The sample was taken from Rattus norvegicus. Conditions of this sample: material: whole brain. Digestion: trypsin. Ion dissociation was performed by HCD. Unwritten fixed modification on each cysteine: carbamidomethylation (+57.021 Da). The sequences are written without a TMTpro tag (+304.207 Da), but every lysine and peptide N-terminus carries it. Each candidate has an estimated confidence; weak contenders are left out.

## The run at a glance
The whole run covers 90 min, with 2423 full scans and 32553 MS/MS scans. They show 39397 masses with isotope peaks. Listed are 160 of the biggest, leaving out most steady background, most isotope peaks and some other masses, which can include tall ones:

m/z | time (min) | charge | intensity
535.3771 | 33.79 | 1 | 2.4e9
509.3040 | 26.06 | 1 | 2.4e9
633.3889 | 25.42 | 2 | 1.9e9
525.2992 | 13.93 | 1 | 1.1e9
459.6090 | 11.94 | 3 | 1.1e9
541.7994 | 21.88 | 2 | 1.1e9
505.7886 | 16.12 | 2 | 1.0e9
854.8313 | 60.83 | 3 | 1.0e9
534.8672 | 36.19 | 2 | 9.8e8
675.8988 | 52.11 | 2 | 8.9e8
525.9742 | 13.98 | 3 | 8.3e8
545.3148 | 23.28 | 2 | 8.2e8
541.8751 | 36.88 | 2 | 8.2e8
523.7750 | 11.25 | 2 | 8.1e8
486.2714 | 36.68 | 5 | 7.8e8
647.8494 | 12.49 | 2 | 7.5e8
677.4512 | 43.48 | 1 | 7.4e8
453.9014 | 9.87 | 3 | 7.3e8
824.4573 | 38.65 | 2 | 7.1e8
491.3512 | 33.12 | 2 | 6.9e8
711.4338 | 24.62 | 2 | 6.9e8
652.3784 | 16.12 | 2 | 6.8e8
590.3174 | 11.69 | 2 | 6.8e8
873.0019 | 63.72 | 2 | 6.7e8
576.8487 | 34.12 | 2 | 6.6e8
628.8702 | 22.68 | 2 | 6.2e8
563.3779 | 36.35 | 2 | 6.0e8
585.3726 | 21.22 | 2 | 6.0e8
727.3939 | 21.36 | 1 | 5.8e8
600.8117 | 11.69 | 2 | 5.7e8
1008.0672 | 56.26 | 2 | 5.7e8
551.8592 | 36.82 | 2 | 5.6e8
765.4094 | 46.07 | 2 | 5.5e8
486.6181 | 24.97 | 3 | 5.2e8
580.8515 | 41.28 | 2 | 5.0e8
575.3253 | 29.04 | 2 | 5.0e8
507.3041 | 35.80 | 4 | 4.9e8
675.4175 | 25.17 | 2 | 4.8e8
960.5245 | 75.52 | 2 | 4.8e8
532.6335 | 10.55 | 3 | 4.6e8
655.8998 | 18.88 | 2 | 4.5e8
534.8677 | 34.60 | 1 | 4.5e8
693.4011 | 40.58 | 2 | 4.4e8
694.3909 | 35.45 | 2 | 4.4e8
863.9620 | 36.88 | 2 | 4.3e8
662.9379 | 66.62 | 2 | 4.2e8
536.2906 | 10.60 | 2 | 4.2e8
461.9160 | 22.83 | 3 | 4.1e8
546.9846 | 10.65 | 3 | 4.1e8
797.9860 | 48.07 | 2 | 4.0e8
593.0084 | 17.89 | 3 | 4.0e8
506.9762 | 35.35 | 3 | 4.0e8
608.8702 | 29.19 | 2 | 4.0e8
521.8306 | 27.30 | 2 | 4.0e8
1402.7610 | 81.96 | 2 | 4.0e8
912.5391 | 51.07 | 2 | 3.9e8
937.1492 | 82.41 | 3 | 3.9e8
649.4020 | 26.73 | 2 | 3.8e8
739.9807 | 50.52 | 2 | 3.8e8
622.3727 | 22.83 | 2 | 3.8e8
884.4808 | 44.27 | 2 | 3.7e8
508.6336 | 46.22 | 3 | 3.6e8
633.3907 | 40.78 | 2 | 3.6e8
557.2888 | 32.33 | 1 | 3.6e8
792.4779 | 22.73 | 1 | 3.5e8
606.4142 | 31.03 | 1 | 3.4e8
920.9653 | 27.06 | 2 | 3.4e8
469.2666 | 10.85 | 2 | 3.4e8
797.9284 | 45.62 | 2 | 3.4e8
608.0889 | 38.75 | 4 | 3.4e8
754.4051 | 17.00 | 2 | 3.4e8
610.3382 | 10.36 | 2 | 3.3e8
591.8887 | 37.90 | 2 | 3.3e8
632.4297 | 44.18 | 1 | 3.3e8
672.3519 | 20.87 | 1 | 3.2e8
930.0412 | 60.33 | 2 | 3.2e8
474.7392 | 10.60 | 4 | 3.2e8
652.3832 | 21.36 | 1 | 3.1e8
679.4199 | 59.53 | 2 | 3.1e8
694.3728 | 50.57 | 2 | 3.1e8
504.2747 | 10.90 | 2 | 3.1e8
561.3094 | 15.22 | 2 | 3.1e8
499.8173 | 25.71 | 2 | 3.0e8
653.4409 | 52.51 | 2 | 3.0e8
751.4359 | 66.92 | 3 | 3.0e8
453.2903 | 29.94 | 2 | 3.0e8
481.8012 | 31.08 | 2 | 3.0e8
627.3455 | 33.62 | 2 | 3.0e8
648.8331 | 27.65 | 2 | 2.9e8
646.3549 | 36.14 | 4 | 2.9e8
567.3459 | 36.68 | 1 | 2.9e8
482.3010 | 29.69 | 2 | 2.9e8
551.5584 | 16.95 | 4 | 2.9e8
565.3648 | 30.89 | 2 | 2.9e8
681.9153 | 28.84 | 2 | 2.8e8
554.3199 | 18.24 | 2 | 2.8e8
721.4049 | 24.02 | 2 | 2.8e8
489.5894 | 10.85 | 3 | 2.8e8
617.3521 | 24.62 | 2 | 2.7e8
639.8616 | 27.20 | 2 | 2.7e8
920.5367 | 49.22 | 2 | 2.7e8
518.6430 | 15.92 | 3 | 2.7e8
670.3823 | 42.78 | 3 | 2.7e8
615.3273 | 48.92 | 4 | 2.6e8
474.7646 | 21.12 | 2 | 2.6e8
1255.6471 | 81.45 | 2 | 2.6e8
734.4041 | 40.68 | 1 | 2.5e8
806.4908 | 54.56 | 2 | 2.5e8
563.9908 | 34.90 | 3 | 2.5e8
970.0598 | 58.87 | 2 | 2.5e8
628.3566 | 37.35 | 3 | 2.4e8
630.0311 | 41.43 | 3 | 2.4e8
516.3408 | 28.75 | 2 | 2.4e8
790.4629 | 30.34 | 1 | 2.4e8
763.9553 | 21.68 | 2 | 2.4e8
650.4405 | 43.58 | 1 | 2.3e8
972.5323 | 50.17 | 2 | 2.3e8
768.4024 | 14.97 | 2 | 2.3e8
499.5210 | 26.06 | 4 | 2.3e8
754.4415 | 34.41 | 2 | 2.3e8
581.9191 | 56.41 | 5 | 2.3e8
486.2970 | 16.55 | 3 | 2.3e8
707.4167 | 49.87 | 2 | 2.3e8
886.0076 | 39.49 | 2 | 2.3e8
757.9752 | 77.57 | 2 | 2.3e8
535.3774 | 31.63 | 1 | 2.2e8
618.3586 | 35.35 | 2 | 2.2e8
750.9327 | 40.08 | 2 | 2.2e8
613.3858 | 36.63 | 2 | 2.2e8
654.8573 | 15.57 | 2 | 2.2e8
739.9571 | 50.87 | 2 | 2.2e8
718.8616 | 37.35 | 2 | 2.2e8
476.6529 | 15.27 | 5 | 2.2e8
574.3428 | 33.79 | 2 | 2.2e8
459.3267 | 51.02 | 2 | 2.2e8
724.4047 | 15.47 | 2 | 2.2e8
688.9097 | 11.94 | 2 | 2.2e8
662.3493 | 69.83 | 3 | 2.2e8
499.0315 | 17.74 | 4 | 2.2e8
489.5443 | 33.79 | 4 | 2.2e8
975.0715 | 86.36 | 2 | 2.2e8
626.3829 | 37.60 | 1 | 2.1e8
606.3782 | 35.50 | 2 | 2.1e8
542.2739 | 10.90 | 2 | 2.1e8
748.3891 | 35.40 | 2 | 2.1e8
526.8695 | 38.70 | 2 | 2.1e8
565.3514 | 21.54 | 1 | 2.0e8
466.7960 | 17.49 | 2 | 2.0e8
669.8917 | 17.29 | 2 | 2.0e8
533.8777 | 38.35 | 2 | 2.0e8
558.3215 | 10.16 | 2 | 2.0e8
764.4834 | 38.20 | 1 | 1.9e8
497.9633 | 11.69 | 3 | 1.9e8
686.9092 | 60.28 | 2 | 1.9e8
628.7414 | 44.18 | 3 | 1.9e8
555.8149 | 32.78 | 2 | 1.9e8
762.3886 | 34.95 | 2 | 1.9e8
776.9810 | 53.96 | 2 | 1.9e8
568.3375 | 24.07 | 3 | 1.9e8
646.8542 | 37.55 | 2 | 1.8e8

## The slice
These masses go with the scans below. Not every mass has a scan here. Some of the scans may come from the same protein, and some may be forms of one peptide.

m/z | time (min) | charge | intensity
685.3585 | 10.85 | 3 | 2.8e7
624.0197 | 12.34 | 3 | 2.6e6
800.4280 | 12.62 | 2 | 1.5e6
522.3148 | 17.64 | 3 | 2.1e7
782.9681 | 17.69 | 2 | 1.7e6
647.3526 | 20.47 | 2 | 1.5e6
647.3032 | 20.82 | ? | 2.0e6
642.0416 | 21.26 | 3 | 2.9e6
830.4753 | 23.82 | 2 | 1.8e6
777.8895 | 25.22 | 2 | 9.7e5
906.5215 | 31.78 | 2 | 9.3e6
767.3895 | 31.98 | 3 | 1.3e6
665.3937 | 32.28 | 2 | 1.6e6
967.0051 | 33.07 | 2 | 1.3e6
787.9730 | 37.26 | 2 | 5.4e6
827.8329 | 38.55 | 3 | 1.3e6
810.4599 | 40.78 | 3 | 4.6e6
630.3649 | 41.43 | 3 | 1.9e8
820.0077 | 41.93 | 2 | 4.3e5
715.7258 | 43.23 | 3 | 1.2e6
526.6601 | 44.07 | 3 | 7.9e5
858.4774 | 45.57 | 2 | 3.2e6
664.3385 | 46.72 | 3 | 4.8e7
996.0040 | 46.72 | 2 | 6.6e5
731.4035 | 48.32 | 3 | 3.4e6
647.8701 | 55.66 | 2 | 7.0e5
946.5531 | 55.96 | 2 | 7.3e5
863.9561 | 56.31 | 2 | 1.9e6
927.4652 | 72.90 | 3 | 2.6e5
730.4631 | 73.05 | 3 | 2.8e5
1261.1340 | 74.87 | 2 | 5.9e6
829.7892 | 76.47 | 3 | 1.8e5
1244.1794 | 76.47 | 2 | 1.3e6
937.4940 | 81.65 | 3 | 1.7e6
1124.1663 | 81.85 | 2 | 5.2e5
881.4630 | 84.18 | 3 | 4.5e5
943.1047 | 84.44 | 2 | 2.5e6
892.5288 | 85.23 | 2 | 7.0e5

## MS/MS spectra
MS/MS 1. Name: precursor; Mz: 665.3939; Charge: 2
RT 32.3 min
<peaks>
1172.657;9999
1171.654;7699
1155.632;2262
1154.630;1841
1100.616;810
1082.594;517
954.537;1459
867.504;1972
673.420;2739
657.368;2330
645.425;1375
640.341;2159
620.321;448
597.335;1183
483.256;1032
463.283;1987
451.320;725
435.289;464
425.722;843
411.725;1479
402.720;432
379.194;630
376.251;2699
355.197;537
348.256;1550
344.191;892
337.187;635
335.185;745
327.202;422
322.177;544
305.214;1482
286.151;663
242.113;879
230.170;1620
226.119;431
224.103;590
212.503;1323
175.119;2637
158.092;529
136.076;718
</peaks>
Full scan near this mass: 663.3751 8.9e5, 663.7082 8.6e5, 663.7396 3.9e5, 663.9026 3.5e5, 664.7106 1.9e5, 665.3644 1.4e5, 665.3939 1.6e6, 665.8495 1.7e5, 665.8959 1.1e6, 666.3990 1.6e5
Assignment: ASPLPGSLQR - probable, 90%
From: CLIP-associating protein 2 (Clasp2, Q99JD4)
Annotation:
158.092  y1-NH3
175.119  y1
224.103  internal PGS-H2O
242.113  internal PGS
286.151  y2-NH3
305.214  cleaved tag
348.256  a1
355.197  internal LPGS
376.251  b1
435.289  a2
463.283  b2
483.256  internal PGSLQ
640.341  y6-NH3
645.425  a4
657.368  y6
673.420  b4
867.504  y8
954.537  y9

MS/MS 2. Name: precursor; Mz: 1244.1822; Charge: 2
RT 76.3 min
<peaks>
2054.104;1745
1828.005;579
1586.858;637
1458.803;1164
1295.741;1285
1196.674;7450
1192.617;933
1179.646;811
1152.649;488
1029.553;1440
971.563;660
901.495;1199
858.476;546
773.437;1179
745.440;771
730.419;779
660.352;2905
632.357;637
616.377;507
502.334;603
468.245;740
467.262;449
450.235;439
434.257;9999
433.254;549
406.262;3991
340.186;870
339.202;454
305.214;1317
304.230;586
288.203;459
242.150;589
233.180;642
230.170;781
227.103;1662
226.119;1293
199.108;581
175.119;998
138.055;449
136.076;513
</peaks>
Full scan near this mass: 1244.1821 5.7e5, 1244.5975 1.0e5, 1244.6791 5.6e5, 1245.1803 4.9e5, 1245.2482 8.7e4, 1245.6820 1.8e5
Assignment: EPELQQYVPQLQNNTILR - secure, 99%
From: Eukaryotic translation initiation factor 3 subunit A (Eif3a, Q1JU68)
Annotation:
136.076  immonium Y
175.119  y1
199.108  internal PE-CO
226.119  internal PQ
227.103  internal PE
242.150  internal LQ
288.203  y2
305.214  cleaved tag
339.202  internal PQL
340.186  internal PEL
406.262  a1
434.257  b1
467.262  internal PQLQ
468.245  internal PELQ
502.334  y4
616.377  y5
632.357  a3
660.352  b3
730.419  y6
745.440  a4
773.437  b4
858.476  y7
901.495  b5
971.563  y8
1029.553  b6
1179.646  y10-NH3
1192.617  b7
1196.674  y10
1295.741  y11
1458.803  y12
1586.858  y13
1828.005  y15
2054.104  y17

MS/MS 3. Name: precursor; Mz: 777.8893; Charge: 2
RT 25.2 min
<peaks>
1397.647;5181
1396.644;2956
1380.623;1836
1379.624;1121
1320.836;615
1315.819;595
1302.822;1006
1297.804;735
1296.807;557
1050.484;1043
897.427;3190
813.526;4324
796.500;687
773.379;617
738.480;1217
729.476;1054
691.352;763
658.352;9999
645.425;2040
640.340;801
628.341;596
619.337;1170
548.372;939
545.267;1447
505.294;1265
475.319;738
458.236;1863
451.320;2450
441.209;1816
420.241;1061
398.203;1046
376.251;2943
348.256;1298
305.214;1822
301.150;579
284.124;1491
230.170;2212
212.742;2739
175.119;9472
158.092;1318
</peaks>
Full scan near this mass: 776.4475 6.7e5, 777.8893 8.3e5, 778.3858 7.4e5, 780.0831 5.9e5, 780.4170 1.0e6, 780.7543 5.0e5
Assignment: AENYDISPADR - secure, 99%
From: Ubiquitin-like modifier-activating enzyme 1 (Uba1, Q5U300)
Annotation:
158.092  y1-NH3
175.119  y1
284.124  internal PAD
305.214  cleaved tag
348.256  a1
376.251  b1
441.209  y4-NH3
458.236  y4
505.294  b2
545.267  y5
619.337  b3
640.340  y6-H2O
658.352  y6
773.379  y7
897.427  b5
1050.484  y9

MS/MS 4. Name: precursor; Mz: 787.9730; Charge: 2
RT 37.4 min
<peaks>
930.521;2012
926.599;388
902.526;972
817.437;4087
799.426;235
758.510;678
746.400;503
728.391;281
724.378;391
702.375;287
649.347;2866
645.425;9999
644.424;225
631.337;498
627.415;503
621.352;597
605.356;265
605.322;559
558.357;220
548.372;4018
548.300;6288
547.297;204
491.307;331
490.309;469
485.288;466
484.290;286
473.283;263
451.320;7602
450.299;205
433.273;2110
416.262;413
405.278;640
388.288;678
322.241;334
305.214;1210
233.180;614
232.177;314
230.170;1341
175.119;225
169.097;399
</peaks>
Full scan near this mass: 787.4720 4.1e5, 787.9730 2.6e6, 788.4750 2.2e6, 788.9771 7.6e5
Assignment: QDTPALPPK - secure, 99%
From: Epidermal growth factor receptor substrate 15-like 1 (Eps15l1, A0A8I6A726)
Annotation:
169.097  internal PA
305.214  cleaved tag
405.278  a1
433.273  b1
451.320  y1
548.300  b2
548.372  y2
621.352  a3
627.415  y3-H2O
631.337  b3-H2O
645.425  y3
649.347  b3
728.391  b4-H2O
746.400  b4
758.510  y4
799.426  b5-H2O
817.437  b5
902.526  a6
926.599  y6
930.521  b6

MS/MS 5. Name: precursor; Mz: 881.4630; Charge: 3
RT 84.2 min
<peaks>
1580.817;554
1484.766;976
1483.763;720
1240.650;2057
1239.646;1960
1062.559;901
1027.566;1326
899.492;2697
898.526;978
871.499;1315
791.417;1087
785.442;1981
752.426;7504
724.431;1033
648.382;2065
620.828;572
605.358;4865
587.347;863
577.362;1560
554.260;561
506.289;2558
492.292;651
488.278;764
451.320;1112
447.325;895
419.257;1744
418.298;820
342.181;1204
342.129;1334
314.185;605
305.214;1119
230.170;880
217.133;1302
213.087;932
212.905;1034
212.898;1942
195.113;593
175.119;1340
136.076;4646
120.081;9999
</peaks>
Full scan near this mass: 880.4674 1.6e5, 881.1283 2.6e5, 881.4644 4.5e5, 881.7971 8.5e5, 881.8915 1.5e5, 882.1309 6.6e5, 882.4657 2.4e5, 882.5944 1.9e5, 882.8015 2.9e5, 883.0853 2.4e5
Assignment: NSVFFYPPFPDEIHGVFAVR - secure, 99%
From: Arylsulfatase A (Arsa, F7FF93)
Annotation:
120.081  immonium F
136.076  immonium Y
175.119  y1
195.113  internal PP
213.087  internal PD
305.214  cleaved tag
342.129  internal PDE
342.181  internal PPF
419.257  b1
488.278  b2-H2O
492.292  y4
506.289  b2
554.260  internal PPFPD
577.362  a3
587.347  b3-H2O
605.358  b3
648.382  y6
724.431  a4
752.426  b4
785.442  y7
871.499  a5
898.526  y8
899.492  b5
1027.566  y9
1062.559  b6
1239.646  y11
1240.650  y11 13C
1483.763  y13
1484.766  y13 13C
1580.817  y14

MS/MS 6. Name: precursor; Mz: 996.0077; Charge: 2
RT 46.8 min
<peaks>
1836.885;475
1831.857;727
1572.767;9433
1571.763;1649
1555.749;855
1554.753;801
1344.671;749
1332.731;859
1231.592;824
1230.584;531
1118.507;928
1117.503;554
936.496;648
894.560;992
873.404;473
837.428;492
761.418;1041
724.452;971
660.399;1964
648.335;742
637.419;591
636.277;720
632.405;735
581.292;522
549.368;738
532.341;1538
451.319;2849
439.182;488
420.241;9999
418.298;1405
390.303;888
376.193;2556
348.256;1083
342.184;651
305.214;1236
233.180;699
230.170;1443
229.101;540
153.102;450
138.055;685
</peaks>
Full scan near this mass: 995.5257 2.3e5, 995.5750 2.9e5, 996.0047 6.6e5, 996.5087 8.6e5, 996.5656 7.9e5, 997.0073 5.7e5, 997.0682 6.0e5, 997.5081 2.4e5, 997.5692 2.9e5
Assignment: DPMLLSGTHVMEGSGR - probable, 90%
From: Plasma membrane calcium-transporting ATPase 3 (Atp2b3, Q64568) (or a close relative)
Annotation:
305.214  cleaved tag
342.184  internal PML
376.193  y4
420.241  b1
636.277  y6
648.335  b3
761.418  b4
1117.503  y11
1230.584  y12
1571.763  y15
Probable second peptide in the scan: LNQPPEDGISSVK, charge 2, m/z 996.57; its peaks: y1 451.319, b2 532.341, y3 637.419, b3 660.399, y4 724.452, y6 894.560, y10 1332.731

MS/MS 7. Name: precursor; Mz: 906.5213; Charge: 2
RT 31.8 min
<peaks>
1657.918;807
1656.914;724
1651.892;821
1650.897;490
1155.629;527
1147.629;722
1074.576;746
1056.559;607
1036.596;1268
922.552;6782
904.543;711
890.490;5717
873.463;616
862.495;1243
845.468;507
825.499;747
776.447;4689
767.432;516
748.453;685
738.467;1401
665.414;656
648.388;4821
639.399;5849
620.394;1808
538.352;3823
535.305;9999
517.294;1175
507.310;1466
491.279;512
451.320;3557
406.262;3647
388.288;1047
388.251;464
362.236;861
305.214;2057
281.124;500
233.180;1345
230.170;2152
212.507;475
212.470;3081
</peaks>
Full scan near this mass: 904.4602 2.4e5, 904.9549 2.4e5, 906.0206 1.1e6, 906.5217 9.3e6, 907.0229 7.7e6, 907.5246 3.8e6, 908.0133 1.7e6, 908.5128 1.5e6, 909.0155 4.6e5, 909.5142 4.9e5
Assignment: TEIQNPSVTSK - secure, 99%
From: Bifunctional epoxide hydrolase 2 (Ephx2, P80299)
Annotation:
305.214  cleaved tag
406.262  b1
451.320  y1
507.310  a2
517.294  b2-H2O
535.305  b2
538.352  y2
620.394  a3
639.399  y3
648.388  b3
738.467  y4
748.453  a4
776.447  b4
825.499  y5
862.495  a5
873.463  b5-NH3
890.490  b5
904.543  y6-H2O
922.552  y6
1036.596  y7
1056.559  b7-H2O
1074.576  b7
1147.629  y8-NH3
1155.629  b8-H2O

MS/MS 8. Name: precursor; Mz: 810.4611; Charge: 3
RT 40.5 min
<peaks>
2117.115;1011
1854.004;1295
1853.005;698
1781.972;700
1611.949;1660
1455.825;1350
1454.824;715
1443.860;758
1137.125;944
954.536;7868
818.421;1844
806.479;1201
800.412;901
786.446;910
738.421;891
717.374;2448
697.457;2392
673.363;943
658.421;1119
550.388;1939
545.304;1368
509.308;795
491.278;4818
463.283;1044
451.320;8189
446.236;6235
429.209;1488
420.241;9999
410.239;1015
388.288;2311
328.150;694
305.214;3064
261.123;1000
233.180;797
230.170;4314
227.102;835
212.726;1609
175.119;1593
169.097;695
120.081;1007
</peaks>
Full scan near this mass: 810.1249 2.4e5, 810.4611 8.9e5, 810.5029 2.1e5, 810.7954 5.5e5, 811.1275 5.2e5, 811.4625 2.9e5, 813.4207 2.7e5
Assignment: DAPETPAGKPALQVPSSR - secure, 99%
From: WAS/WASL interacting protein family, member 2 (Wipf2, D3ZUD3)
Annotation:
169.097  internal AP
175.119  y1
227.102  internal PE
305.214  cleaved tag
328.150  internal PET
410.239  internal PALQ
420.241  b1
429.209  y4-NH3
446.236  y4
463.283  a2
491.278  b2
509.308  internal PALQV
545.304  y5
658.421  internal PAGK
673.363  y6
717.374  b4
738.421  b9++
786.446  y7
800.412  b5-H2O
806.479  y13++
818.421  b5
954.536  y9
1443.860  y11
1611.949  y13

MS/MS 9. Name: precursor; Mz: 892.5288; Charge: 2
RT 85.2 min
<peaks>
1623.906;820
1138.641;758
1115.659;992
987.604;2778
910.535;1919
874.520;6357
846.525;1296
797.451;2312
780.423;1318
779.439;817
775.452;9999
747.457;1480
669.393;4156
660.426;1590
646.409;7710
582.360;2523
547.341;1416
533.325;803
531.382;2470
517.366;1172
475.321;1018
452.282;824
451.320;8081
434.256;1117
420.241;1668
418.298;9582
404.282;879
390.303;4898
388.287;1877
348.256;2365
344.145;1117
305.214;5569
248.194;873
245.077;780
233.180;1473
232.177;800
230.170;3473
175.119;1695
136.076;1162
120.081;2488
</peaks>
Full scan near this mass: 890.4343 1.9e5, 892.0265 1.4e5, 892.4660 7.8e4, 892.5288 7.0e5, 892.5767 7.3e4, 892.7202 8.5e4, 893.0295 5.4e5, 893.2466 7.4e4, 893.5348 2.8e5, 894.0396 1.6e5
Assignment: LLDEVIQSMK - secure, 99%
From: Exosome complex component RRP43 (Exosc8, A6JVC8)
Annotation:
245.077  internal DE
305.214  cleaved tag
344.145  internal DEV
390.303  a1
418.298  b1
451.320  y1
531.382  b2
582.360  y2
646.409  b3
669.393  y3
747.457  a4
775.452  b4
779.439  y4-H2O
780.423  y4-NH3
797.451  y4
846.525  a5
874.520  b5
910.535  y5
987.604  b6
1115.659  b7
1138.641  y7

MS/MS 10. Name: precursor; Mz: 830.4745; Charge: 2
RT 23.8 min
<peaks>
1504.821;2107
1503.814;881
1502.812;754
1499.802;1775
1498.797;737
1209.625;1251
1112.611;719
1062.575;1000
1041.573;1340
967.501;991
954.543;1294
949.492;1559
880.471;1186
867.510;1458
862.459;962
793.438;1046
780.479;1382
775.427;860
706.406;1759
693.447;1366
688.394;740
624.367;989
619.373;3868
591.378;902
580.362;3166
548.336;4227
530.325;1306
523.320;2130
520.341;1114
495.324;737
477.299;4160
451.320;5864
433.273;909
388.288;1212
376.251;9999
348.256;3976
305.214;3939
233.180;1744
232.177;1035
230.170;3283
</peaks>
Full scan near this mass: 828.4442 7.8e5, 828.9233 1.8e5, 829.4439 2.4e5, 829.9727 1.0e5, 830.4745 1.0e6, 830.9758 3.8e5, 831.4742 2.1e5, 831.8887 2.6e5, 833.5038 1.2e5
Assignment: ATAASSSSLEK - secure, 99%
From: Actin, cytoplasmic 2 (Actg1, P63259) (or a close relative)
Annotation:
305.214  cleaved tag
348.256  a1
376.251  b1
451.320  y1
477.299  b2
520.341  a3
530.325  b3-H2O
548.336  b3
580.362  y2
591.378  a4
619.373  b4
688.394  b5-H2O
693.447  y3
706.406  b5
775.427  b6-H2O
780.479  y4
793.438  b6
862.459  b7-H2O
867.510  y5
880.471  b7
949.492  b8-H2O
954.543  y6
967.501  b8
1041.573  y7
1062.575  b9-H2O
1112.611  y8
1209.625  b10

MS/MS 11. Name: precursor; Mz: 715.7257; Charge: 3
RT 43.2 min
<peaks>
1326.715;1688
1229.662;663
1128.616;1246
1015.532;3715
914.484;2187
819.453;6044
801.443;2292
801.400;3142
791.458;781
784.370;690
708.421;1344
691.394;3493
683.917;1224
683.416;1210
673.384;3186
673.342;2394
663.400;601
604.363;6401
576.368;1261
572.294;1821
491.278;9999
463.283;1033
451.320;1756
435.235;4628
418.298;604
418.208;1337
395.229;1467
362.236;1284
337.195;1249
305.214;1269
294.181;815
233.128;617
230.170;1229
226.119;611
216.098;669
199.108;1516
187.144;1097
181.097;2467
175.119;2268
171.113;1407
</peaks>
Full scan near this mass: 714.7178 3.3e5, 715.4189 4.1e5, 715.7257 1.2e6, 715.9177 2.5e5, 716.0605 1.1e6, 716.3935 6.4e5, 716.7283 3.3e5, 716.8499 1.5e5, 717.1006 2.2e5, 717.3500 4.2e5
Assignment: GELSQPTLTIQTHPYR - secure, 99%
From: protein-tyrosine-phosphatase (Ptprt, A0ABK0M3K7)
Annotation:
171.113  internal PT-CO
175.119  y1
181.097  internal PT-H2O
199.108  internal PT
216.098  internal SQ
226.119  internal QP
305.214  cleaved tag
362.236  b1
418.208  y3-NH3
435.235  y3
463.283  a2
491.278  b2
572.294  y4
576.368  a3
604.363  b3
663.400  a4
673.342  y5
673.384  b4-H2O
691.394  b4
784.370  y6-NH3
791.458  a5
801.400  y6
801.443  b5-H2O
819.453  b5
914.484  y7
1015.532  y8
1128.616  y9
1229.662  y10
1326.715  y11

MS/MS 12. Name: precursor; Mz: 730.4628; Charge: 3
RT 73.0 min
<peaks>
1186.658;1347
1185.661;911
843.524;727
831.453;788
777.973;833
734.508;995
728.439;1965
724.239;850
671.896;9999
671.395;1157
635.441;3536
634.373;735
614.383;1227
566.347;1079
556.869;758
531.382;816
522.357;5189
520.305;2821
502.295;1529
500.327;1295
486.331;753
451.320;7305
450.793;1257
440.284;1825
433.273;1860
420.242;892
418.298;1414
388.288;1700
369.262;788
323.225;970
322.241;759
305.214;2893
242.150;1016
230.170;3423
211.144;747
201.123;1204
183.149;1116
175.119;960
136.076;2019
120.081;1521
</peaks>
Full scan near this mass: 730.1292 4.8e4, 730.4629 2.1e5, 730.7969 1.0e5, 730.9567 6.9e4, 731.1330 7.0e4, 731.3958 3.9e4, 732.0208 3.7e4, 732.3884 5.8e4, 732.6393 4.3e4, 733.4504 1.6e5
Assignment: KYVLDDLVIAK - secure, 99%
From: Exocyst complex component 3 (Exoc3, Q62825)
Annotation:
136.076  immonium Y
305.214  cleaved tag
369.262  b1++
450.793  b2++
451.320  y1
500.327  b3++
522.357  y2
556.869  b4++
614.383  b5++
635.441  y3
671.896  b6++
728.439  b7++
734.508  y4
777.973  b8++

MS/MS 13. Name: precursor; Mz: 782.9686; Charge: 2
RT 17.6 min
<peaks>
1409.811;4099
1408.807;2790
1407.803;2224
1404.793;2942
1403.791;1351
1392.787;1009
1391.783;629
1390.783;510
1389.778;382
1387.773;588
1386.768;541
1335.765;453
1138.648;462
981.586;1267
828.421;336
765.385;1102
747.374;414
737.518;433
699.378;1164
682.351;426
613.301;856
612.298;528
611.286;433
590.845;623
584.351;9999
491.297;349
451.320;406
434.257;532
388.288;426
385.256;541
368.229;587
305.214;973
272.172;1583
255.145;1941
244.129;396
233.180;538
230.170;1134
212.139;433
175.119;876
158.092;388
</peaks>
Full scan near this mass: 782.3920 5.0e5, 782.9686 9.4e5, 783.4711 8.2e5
Assignment: KEDAQLPR - secure, 99%
From: Small ArfGAP2 (Smap2, A0A8J8XM71)
Annotation:
158.092  y1-NH3
175.119  y1
255.145  y2-NH3
272.172  y2
305.214  cleaved tag
368.229  y3-NH3
385.256  y3
584.351  y5
590.845  b5++
682.351  y6-NH3
699.378  y6
737.518  b1
828.421  y7
981.586  b3

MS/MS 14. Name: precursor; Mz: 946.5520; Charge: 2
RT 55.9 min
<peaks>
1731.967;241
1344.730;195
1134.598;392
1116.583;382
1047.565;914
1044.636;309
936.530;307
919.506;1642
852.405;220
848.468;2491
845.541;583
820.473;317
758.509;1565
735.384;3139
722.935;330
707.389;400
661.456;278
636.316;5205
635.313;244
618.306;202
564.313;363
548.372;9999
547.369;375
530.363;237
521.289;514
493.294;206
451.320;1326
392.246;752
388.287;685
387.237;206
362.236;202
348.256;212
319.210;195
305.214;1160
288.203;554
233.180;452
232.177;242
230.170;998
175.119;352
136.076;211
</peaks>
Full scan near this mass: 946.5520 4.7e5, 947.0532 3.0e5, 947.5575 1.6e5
Assignment: SEDVLAQSPLPK - secure, 99%
From: Sentrin-specific protease 7 (Senp7, D3ZF42)
Annotation:
305.214  cleaved tag
392.246  b1
451.320  y1
493.294  a2
521.289  b2
530.363  y2-H2O
548.372  y2
618.306  b3-H2O
636.316  b3
661.456  y3
707.389  a4
735.384  b4
758.509  y4
820.473  a5
845.541  y5
848.468  b5
919.506  b6
1044.636  y7
1047.565  b7
1116.583  b8-H2O
1134.598  b8
1344.730  b10

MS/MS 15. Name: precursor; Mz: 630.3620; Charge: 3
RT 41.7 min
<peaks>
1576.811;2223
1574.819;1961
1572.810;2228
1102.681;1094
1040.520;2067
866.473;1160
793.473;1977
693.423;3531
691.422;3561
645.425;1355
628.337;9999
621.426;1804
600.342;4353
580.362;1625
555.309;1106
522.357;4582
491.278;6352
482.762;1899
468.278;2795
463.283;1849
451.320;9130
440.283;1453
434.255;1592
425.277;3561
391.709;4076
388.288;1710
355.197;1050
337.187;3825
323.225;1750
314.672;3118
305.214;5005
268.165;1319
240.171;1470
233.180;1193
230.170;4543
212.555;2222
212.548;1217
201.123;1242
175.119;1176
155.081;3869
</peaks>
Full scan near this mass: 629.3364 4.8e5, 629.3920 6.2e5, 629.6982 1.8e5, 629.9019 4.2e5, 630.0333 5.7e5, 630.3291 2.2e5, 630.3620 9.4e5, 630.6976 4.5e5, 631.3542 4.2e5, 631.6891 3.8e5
Assignment: YSLEQDIREK - favoured, 75%; or GEHPGLSIGDVAK via the M+1 peak - outside chance, 10%
From: Epidermal growth factor receptor substrate 15-like 1 (Eps15l1, A0A8I6A726), if the peptide is right
Annotation, assuming the first:
305.214  cleaved tag
425.277  y4++
440.283  a1
451.320  y1
468.278  b1
555.309  b2
580.362  y2
1040.520  b6

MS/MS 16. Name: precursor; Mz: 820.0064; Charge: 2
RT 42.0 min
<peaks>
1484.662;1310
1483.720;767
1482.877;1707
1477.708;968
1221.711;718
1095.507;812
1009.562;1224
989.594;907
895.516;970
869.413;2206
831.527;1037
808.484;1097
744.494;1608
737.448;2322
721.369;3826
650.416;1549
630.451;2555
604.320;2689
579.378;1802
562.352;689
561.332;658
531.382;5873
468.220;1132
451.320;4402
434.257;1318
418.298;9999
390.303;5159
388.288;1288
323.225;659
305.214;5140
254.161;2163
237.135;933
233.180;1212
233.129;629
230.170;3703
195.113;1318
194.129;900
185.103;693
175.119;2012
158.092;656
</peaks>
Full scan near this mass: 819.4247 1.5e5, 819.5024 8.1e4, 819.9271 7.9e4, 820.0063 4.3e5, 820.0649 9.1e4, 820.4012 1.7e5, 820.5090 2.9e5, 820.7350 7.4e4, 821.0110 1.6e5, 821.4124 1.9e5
Assignment: ILVNSASAQK - secure, 99%
From: CLIP-associating protein 2 (Clasp2, Q99JD4)
Annotation:
305.214  cleaved tag
390.303  a1
418.298  b1
451.320  y1
531.382  b2
562.352  y2-NH3
579.378  y2
630.451  b3
650.416  y3
737.448  y4
744.494  b4
808.484  y5
831.527  b5
895.516  y6
989.594  b7
1009.562  y7
1221.711  y9

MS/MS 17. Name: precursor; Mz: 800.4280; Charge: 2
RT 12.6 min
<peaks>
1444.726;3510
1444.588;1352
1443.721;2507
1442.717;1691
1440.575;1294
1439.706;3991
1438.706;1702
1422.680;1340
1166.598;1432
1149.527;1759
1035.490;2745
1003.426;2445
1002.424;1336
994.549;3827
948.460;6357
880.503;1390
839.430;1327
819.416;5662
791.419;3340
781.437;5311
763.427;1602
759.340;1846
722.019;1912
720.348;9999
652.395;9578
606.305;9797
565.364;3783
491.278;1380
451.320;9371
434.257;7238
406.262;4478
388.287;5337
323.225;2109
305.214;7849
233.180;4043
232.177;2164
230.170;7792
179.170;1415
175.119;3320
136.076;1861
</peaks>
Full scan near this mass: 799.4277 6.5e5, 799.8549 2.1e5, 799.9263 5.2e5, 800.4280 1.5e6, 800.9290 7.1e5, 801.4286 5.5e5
Assignment: EGDNVESNK - secure, 99%
From: Ras GTPase-activating protein 2 (Rasa2, Q63713)
Annotation:
305.214  cleaved tag
406.262  a1
434.257  b1
451.320  y1
491.278  b2
565.364  y2
606.305  b3
652.395  y3
720.348  b4
763.427  y4-H2O
781.437  y4
791.419  precursor-H2O++
819.416  b5
880.503  y5
948.460  b6
994.549  y6
1035.490  b7
1149.527  b8
1166.598  y8

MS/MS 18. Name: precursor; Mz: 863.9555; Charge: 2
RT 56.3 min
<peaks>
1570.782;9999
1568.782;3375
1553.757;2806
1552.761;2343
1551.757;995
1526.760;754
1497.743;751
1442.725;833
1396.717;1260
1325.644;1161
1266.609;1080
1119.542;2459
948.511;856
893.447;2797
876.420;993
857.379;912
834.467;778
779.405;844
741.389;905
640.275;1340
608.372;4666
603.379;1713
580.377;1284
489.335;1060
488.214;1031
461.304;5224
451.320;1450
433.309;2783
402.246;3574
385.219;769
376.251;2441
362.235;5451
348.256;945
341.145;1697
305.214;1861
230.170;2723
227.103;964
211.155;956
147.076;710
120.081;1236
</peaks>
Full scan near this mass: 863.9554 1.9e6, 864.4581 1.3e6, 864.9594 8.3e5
Assignment: GVFPENFTERVQ - secure, 99%
From: Myc box-dependent-interacting protein 1 (Bin1, O08839)
Annotation:
120.081  immonium F
147.076  y1
227.103  internal PE
305.214  cleaved tag
341.145  internal PEN
362.235  b1
385.219  y3-NH3
402.246  y3
433.309  a2
461.304  b2
488.214  internal FPEN
580.377  a3
608.372  b3
741.389  b10++
779.405  y6
834.467  b5
876.420  y7-NH3
893.447  y7
948.511  b6
1119.542  y9
1266.609  y10

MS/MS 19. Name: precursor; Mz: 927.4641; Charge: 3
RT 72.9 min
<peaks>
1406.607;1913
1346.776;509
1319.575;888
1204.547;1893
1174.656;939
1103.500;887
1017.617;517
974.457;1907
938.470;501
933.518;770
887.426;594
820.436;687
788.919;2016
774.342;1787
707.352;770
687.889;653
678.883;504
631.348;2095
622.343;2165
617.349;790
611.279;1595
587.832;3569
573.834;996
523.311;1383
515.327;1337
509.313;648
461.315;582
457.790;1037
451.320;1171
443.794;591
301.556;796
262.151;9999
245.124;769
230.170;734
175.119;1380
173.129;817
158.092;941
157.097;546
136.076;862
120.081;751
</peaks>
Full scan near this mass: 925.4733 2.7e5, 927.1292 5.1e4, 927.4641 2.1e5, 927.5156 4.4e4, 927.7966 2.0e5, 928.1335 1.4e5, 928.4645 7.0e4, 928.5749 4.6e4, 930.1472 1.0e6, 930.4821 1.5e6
Assignment: RAPLATMESLSDTESLYSFDSR - secure, 99%
From: Diacylglycerol lipase-alpha (Dagla, Q5YLM1)
Annotation:
120.081  immonium F
136.076  immonium Y
158.092  y1-NH3
175.119  y1
245.124  y2-NH3
262.151  y2
457.790  b6++
461.315  b1
515.327  b2-NH3
523.311  b7++
587.832  b8++
611.279  y5
622.343  b9-H2O++
631.348  b9++
678.883  b10-H2O++
687.889  b10++
774.342  y6
788.919  b12++
887.426  y7
938.470  b15-H2O++
974.457  y8
1103.500  y9
1174.656  b8
1204.547  y10
1319.575  y11
1406.607  y12

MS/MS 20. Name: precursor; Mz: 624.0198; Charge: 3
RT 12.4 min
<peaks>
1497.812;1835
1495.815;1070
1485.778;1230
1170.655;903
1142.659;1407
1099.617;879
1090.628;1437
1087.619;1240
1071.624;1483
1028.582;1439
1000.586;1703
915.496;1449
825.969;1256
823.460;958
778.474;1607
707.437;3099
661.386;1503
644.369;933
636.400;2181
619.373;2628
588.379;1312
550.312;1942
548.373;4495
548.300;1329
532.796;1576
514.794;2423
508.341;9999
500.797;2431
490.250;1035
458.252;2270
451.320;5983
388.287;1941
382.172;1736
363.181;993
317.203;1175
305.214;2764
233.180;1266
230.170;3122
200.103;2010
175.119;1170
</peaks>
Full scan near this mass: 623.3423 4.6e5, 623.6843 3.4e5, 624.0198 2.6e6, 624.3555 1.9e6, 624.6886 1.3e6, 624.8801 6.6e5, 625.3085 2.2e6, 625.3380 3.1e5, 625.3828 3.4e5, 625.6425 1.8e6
Assignment: RAEM(+15.99)NGLAAQGK - secure, 99%
From: Fructose-bisphosphate aldolase C (Aldoc, P09117)
Annotation:
305.214  cleaved tag
451.320  y1
490.250  b6++
508.341  y2
619.373  y3-NH3
636.400  y3
644.369  b3-NH3
707.437  y4
778.474  y5
915.496  b6-CH4SO
1028.582  b7-CH4SO
1099.617  b8-CH4SO
1170.655  b9-CH4SO

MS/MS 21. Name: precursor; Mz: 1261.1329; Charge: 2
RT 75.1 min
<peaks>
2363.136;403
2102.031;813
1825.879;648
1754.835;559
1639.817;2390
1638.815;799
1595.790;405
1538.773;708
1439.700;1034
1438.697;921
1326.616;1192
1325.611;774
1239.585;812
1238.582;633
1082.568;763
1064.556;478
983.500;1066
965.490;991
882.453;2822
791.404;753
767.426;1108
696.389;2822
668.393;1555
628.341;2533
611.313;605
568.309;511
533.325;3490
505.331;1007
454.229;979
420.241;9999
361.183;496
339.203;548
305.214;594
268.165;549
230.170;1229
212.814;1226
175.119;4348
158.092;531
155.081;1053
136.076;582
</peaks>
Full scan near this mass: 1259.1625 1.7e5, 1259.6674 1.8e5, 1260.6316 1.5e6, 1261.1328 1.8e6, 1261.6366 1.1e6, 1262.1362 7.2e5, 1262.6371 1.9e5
Assignment: DLYANTVLSGGSTM(+15.99)YPGIADR - probable, 90%
From: a variant or close relative of Actin, cytoplasmic 2 (Actg1, P63259)
Annotation:
136.076  immonium Y
155.081  internal PG
158.092  y1-NH3
175.119  y1
268.165  internal PGI
305.214  cleaved tag
339.203  internal PGIA
361.183  y3
420.241  b1
454.229  internal PGIAD
505.331  a2
533.325  b2
611.313  y6-NH3
628.341  y6
668.393  a3
696.389  b3
767.426  b4
791.404  y7
965.490  b6-NH3
1064.556  b7-NH3
1754.835  y17
1825.879  y18
2102.031  y20

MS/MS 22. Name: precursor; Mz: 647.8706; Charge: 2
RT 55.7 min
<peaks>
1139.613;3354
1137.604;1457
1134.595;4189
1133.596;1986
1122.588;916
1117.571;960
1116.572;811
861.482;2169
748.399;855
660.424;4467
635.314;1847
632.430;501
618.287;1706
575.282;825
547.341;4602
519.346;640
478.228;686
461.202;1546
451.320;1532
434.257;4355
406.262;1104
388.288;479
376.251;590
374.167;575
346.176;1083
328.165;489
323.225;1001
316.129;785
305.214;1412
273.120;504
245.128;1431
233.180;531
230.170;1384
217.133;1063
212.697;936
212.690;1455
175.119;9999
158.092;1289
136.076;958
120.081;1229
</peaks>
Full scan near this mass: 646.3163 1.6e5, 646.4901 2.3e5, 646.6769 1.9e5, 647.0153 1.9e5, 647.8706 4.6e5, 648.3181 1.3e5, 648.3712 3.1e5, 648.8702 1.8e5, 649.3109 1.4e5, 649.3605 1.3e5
Assignment: EILPFTDR - favoured, 75%
From: General transcription factor IIIC subunit 4 (Gtf3c4, A0A8I6AGY8), if the peptide is right
Annotation:
120.081  immonium F
158.092  y1-NH3
175.119  y1
217.133  internal PF-CO
245.128  internal PF
273.120  y2-NH3
305.214  cleaved tag
328.165  internal PFT-H2O
346.176  internal PFT
374.167  y3-NH3
406.262  a1
434.257  b1
461.202  internal PFTD
519.346  a2
547.341  b2
618.287  y5-NH3
632.430  a3
635.314  y5
660.424  b3
748.399  y6
861.482  y7

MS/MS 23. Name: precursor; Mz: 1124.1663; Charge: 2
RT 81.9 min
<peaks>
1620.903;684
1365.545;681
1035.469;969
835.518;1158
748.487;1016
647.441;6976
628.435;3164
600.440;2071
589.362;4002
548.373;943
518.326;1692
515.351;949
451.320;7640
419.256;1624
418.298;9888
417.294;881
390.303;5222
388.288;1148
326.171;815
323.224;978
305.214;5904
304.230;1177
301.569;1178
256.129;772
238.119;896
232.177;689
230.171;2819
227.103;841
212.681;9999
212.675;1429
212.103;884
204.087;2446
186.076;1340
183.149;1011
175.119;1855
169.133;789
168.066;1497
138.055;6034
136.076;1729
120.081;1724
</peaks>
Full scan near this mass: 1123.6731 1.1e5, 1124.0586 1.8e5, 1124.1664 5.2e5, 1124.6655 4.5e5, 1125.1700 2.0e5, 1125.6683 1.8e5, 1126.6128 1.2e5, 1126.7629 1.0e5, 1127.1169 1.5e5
Assignment: LPLPGTGPVEFSTPVK - probable, 90%
From: Sterol regulatory element-binding protein cleavage-activating protein (Scap, A2RRU4)
Annotation:
120.081  immonium F
238.119  internal PGT-H2O
256.129  internal PGT
305.214  cleaved tag
326.171  internal PVE
390.303  a1
418.298  b1
451.320  y1
515.351  b2
600.440  a3
628.435  b3
647.441  y3
748.487  y4
835.518  y5

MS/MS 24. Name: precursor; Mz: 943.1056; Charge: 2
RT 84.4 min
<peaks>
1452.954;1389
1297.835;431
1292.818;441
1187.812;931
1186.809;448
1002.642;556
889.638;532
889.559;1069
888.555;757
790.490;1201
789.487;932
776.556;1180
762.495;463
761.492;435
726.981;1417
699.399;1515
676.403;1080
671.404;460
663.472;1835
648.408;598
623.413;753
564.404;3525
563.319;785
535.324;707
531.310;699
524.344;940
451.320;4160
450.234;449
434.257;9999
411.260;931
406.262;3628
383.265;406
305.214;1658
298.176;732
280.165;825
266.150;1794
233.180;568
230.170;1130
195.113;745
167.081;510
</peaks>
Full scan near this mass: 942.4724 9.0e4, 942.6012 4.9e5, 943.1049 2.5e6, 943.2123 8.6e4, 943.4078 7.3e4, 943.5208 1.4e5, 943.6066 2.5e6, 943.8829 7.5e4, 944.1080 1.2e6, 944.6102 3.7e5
Assignment: EPPAPSLLLVLK - secure, 99%
From: Inositol hexakisphosphate and diphosphoinositol-pentakisphosphate kinase 1 (Ppip5k1, P0C644)
Annotation:
195.113  internal PP
266.150  internal PPA
280.165  internal PSL-H2O
298.176  internal PSL
305.214  cleaved tag
406.262  a1
411.260  internal PSLL
434.257  b1
450.234  internal PPAPS
451.320  y1
524.344  internal PSLLL
531.310  b2
563.319  internal PPAPSL
564.404  y2
623.413  internal PSLLLV
663.472  y3
671.404  a4
699.399  b4
776.556  y4
889.638  y5
1186.809  y8

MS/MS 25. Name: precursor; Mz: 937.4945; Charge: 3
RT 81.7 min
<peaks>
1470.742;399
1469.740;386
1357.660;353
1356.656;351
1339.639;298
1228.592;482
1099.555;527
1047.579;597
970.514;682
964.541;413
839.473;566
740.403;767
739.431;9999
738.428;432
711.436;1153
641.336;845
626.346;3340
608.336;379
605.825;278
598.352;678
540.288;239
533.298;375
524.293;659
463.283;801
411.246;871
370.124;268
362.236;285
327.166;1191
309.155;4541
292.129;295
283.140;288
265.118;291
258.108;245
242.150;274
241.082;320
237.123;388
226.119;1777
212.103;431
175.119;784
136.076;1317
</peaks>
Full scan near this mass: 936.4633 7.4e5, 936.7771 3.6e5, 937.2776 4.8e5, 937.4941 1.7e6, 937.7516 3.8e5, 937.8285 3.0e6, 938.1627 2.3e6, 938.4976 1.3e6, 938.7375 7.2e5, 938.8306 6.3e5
Assignment: GTYLPQTYIIQEEMVVTEHVR - secure, 99%
From: Integral membrane protein 2C (Itm2c, Q5PQL7)
Annotation:
136.076  immonium Y
175.119  y1
226.119  internal PQ
237.123  internal TY-CO
242.150  internal IQ
258.108  internal QE
265.118  internal TY
309.155  internal PQT-H2O
327.166  internal PQT
362.236  b1
411.246  y3
463.283  b2
540.288  y4
598.352  a3
608.336  b3-H2O
626.346  b3
641.336  y5
711.436  a4
739.431  b4
740.403  y6
839.473  y7
964.541  b6
970.514  y8
1047.579  b7-H2O
1099.555  y9
1228.592  y10
1339.639  y11-NH3
1356.656  y11
1357.660  y11 13C
1469.740  y12
1470.742  y12 13C

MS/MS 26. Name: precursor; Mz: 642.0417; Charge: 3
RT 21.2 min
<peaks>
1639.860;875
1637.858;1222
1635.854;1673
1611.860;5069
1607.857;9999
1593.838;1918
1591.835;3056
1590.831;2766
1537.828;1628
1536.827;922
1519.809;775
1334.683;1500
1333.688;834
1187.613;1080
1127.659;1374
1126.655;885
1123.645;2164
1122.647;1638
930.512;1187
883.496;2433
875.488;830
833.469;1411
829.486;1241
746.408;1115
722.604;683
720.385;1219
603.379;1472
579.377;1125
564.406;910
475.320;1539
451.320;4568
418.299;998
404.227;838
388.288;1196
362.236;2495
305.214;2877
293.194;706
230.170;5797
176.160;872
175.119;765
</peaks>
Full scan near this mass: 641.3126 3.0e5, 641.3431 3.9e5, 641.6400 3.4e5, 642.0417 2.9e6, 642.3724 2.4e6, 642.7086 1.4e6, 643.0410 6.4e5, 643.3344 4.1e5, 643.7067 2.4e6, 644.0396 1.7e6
Assignment: GLQSRIEQEQK - secure, 99%
From: Plasma membrane calcium-transporting ATPase 3 (Atp2b3, Q64568) (or a close relative)
Annotation:
305.214  cleaved tag
362.236  b1
451.320  y1
475.320  b2
579.377  y2
603.379  b3
829.486  b5-NH3

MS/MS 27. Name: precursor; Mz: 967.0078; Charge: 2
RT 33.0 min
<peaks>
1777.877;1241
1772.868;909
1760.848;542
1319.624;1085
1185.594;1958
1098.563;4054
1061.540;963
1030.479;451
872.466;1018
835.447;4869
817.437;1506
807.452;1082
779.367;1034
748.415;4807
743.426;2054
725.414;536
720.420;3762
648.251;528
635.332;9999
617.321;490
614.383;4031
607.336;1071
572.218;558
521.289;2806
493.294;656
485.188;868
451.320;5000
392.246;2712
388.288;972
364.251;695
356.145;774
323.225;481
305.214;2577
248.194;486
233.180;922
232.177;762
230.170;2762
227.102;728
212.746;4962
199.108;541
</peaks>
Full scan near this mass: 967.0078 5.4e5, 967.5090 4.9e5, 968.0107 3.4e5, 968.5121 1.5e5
Assignment: SENISPEEEYK - secure, 99%
From: Nck-associated protein 1 (Nckap1, P55161)
Annotation:
199.108  internal PE-CO
227.102  internal PE
305.214  cleaved tag
356.145  internal PEE
364.251  a1
392.246  b1
451.320  y1
485.188  internal PEEE
493.294  a2
521.289  b2
607.336  a3
614.383  y2
617.321  b3-H2O
635.332  b3
648.251  internal PEEEY
720.420  a4
725.414  y3-H2O
743.426  y3
748.415  b4
807.452  a5
817.437  b5-H2O
835.447  b5
872.466  y4
1061.540  b7
1098.563  y6
1185.594  y7
1319.624  b9

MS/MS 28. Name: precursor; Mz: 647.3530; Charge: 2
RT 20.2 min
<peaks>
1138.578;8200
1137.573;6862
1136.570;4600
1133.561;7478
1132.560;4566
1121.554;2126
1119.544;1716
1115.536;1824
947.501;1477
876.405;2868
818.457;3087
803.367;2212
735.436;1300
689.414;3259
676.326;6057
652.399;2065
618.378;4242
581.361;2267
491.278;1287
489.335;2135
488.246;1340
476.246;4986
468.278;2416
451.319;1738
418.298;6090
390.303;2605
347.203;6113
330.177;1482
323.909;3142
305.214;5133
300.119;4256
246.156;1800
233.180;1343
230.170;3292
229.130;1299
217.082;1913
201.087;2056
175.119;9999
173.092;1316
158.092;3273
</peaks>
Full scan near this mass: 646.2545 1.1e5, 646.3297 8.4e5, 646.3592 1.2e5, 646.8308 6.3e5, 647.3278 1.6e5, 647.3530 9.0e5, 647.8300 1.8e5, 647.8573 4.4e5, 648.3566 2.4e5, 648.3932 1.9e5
Assignment: LAEAEETAR - secure, 99%
From: Cell cycle and apoptosis regulator 2 (Ccar2, F1LM55)
Annotation:
158.092  y1-NH3
173.092  internal TA
175.119  y1
201.087  internal AE
229.130  y2-NH3
246.156  y2
305.214  cleaved tag
330.177  y3-NH3
347.203  y3
390.303  a1
418.298  b1
476.246  y4
489.335  b2
618.378  b3
676.326  y6
689.414  b4
818.457  b5
876.405  y8
947.501  b6

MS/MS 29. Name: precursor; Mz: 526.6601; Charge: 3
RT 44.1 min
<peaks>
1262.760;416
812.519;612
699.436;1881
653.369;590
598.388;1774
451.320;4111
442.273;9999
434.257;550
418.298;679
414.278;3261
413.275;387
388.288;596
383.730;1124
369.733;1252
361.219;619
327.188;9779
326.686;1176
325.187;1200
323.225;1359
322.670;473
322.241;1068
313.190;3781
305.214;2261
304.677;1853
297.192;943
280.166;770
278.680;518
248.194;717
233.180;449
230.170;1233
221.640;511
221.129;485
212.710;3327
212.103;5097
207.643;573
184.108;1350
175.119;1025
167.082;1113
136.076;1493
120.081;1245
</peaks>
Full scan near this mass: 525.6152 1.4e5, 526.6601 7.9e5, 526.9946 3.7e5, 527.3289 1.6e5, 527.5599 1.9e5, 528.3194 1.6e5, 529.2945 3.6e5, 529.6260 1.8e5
Assignment: HPNIITFK - secure, 99%
From: Mitogen-activated protein kinase kinase kinase 12 (Map3k12, Q63796)
Annotation:
120.081  immonium F
184.108  internal PN-CO
212.103  internal PN
221.640  b1++
305.214  cleaved tag
325.187  internal PNI
327.188  b3++
383.730  b4++
414.278  a1
442.273  b1
451.320  y1
598.388  y2
653.369  b3
699.436  y3
812.519  y4

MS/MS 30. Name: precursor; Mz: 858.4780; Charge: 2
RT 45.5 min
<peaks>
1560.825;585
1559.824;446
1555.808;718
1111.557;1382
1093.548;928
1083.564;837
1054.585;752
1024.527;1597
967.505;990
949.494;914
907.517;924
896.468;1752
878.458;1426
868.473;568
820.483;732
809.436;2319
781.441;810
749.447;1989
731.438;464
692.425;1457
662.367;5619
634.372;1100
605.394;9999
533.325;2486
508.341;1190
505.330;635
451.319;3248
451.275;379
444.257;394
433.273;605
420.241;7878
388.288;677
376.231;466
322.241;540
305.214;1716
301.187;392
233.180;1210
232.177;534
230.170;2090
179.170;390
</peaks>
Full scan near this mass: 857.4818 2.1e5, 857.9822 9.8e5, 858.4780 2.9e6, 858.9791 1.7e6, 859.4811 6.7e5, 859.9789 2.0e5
Assignment: DLEFSAGSPGK - secure, 99%
From: Nuclear receptor (B3F210)
Annotation:
305.214  cleaved tag
420.241  b1
451.319  y1
505.330  a2
508.341  y2
533.325  b2
605.394  y3
634.372  a3
662.367  b3
692.425  y4
731.438  y5-H2O
749.447  y5
781.441  a4
809.436  b4
820.483  y6
868.473  a5
878.458  b5-H2O
896.468  b5
907.517  y7
949.494  b6-H2O
967.505  b6
1024.527  b7
1054.585  y8
1083.564  a8
1093.548  b8-H2O
1111.557  b8

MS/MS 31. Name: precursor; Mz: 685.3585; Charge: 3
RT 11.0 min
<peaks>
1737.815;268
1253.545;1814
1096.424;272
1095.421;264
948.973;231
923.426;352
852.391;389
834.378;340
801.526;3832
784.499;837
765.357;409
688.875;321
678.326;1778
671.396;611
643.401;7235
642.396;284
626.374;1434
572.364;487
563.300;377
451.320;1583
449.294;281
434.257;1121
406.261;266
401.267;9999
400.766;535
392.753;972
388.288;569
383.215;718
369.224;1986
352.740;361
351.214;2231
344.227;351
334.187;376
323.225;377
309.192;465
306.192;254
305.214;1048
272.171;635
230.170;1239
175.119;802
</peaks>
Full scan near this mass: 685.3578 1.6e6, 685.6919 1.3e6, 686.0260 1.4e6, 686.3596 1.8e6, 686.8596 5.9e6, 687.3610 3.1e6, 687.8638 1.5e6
Assignment: EEDSSAGTGDPPRK - secure, 99%
From: Ubiquitin carboxyl-terminal hydrolase (Usp5, A6ILL7)
Annotation:
305.214  cleaved tag
344.227  y3-NH3++
351.214  internal PPR
352.740  y3++
392.753  y4-NH3++
401.267  y4++
406.261  a1
434.257  b1
451.320  y1
563.300  b2
678.326  b3
688.875  y11++
765.357  b4
784.499  y4-NH3
801.526  y4
834.378  b5-H2O
852.391  b5
923.426  b6
1253.545  b10

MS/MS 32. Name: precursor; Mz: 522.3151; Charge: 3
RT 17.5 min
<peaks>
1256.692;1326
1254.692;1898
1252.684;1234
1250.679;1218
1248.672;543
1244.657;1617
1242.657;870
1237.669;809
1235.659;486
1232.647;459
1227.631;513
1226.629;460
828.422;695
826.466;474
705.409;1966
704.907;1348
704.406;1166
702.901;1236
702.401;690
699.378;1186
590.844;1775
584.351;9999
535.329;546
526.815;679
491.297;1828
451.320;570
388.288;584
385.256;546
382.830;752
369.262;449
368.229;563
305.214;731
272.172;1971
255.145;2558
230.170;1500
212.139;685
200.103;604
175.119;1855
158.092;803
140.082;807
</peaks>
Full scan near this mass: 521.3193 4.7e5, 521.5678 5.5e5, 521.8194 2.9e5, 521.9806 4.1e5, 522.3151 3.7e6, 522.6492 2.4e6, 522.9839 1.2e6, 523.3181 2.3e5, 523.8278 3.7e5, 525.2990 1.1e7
Same neutral mass as scan 13, at another charge and at about the same time. Shared peaks include that scan's b5++, y1, y2, y3, y5, y6 and y7.
Assignment: KEDAQLPR - secure, 99%
From: Small ArfGAP2 (Smap2, A0A8J8XM71)
Annotation:
158.092  y1-NH3
175.119  y1
200.103  internal AQ
255.145  y2-NH3
272.172  y2
305.214  cleaved tag
368.229  y3-NH3
369.262  b1++
385.256  y3
491.297  b3++
526.815  b4++
584.351  y5
590.844  b5++
699.378  y6
828.422  y7

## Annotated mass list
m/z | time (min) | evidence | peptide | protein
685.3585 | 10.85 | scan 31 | EEDSSAGTGDPPRK | Usp5
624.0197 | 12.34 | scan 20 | RAEM(+15.99)NGLAAQGK | Aldoc
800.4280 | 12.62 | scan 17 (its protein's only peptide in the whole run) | EGDNVESNK | Rasa2 (rests on one peptide)
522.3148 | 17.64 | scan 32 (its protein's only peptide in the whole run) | KEDAQLPR | Smap2 (rests on one peptide)
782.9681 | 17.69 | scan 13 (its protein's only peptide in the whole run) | KEDAQLPR | Smap2 (rests on one peptide)
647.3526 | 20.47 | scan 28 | LAEAEETAR | Ccar2
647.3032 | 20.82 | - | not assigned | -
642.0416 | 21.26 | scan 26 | GLQSRIEQEQK | Atp2b3 (or a close relative)
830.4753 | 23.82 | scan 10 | ATAASSSSLEK | Actg1 (or a close relative)
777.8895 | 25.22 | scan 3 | AENYDISPADR | Uba1
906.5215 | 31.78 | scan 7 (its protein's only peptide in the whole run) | TEIQNPSVTSK | Ephx2 (rests on one peptide)
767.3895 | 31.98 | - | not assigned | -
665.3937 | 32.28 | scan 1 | ASPLPGSLQR | Clasp2
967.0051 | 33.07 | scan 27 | SENISPEEEYK | Nckap1
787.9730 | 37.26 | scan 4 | QDTPALPPK | Eps15l1
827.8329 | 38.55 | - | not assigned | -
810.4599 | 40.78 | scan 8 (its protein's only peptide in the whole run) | DAPETPAGKPALQVPSSR | Wipf2 (rests on one peptide)
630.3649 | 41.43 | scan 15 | YSLEQDIREK (uncertain) | Eps15l1, if the peptide is right
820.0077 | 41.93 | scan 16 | ILVNSASAQK | Clasp2
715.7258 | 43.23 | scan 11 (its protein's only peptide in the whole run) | GELSQPTLTIQTHPYR | Ptprt (rests on one peptide)
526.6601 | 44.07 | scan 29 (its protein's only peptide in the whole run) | HPNIITFK | Map3k12 (rests on one peptide)
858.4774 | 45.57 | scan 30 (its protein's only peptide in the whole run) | DLEFSAGSPGK | Nuclear receptor (B3F210) (rests on one peptide)
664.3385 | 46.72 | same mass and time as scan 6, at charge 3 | DPMLLSGTHVMEGSGR | Atp2b3 (or a close relative)
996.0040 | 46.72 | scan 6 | DPMLLSGTHVMEGSGR | Atp2b3 (or a close relative)
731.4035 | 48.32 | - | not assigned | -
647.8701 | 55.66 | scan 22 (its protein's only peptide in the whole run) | EILPFTDR (uncertain) | Gtf3c4, if the peptide is right (rests on one peptide)
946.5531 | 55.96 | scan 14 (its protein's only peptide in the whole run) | SEDVLAQSPLPK | Senp7 (rests on one peptide)
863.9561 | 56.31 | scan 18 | GVFPENFTERVQ | Bin1
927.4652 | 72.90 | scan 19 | RAPLATMESLSDTESLYSFDSR | Dagla
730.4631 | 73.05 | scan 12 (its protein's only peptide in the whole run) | KYVLDDLVIAK | Exoc3 (rests on one peptide)
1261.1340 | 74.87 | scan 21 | DLYANTVLSGGSTM(+15.99)YPGIADR | a variant or close relative of Actg1
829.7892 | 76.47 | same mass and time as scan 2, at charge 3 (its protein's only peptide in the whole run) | EPELQQYVPQLQNNTILR | Eif3a (rests on one peptide)
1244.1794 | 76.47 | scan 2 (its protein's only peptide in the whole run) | EPELQQYVPQLQNNTILR | Eif3a (rests on one peptide)
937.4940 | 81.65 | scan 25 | GTYLPQTYIIQEEMVVTEHVR | Itm2c
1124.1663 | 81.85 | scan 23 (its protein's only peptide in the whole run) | LPLPGTGPVEFSTPVK | Scap (rests on one peptide)
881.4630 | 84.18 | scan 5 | NSVFFYPPFPDEIHGVFAVR | Arsa
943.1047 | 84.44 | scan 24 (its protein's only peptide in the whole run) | EPPAPSLLLVLK | Ppip5k1 (rests on one peptide)
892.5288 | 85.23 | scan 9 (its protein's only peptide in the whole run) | LLDEVIQSMK | Exosc8 (rests on one peptide)

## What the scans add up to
- Scans 1 and 16: 2 peptides of CLIP-associating protein 2 (Clasp2, Q99JD4). These scans cover residues 364-373 and 489-498 of its 1286 residues.
- Scans 6 and 26: 2 peptides of Plasma membrane calcium-transporting ATPase 3 (Atp2b3, Q64568). These scans cover residues 184-194 and 258-273 of its 1258 residues. Each could also come from a close relative.
- Scans 10 and 21: 2 peptides of Actin, cytoplasmic 2 (Actg1, P63259) or of its close relatives.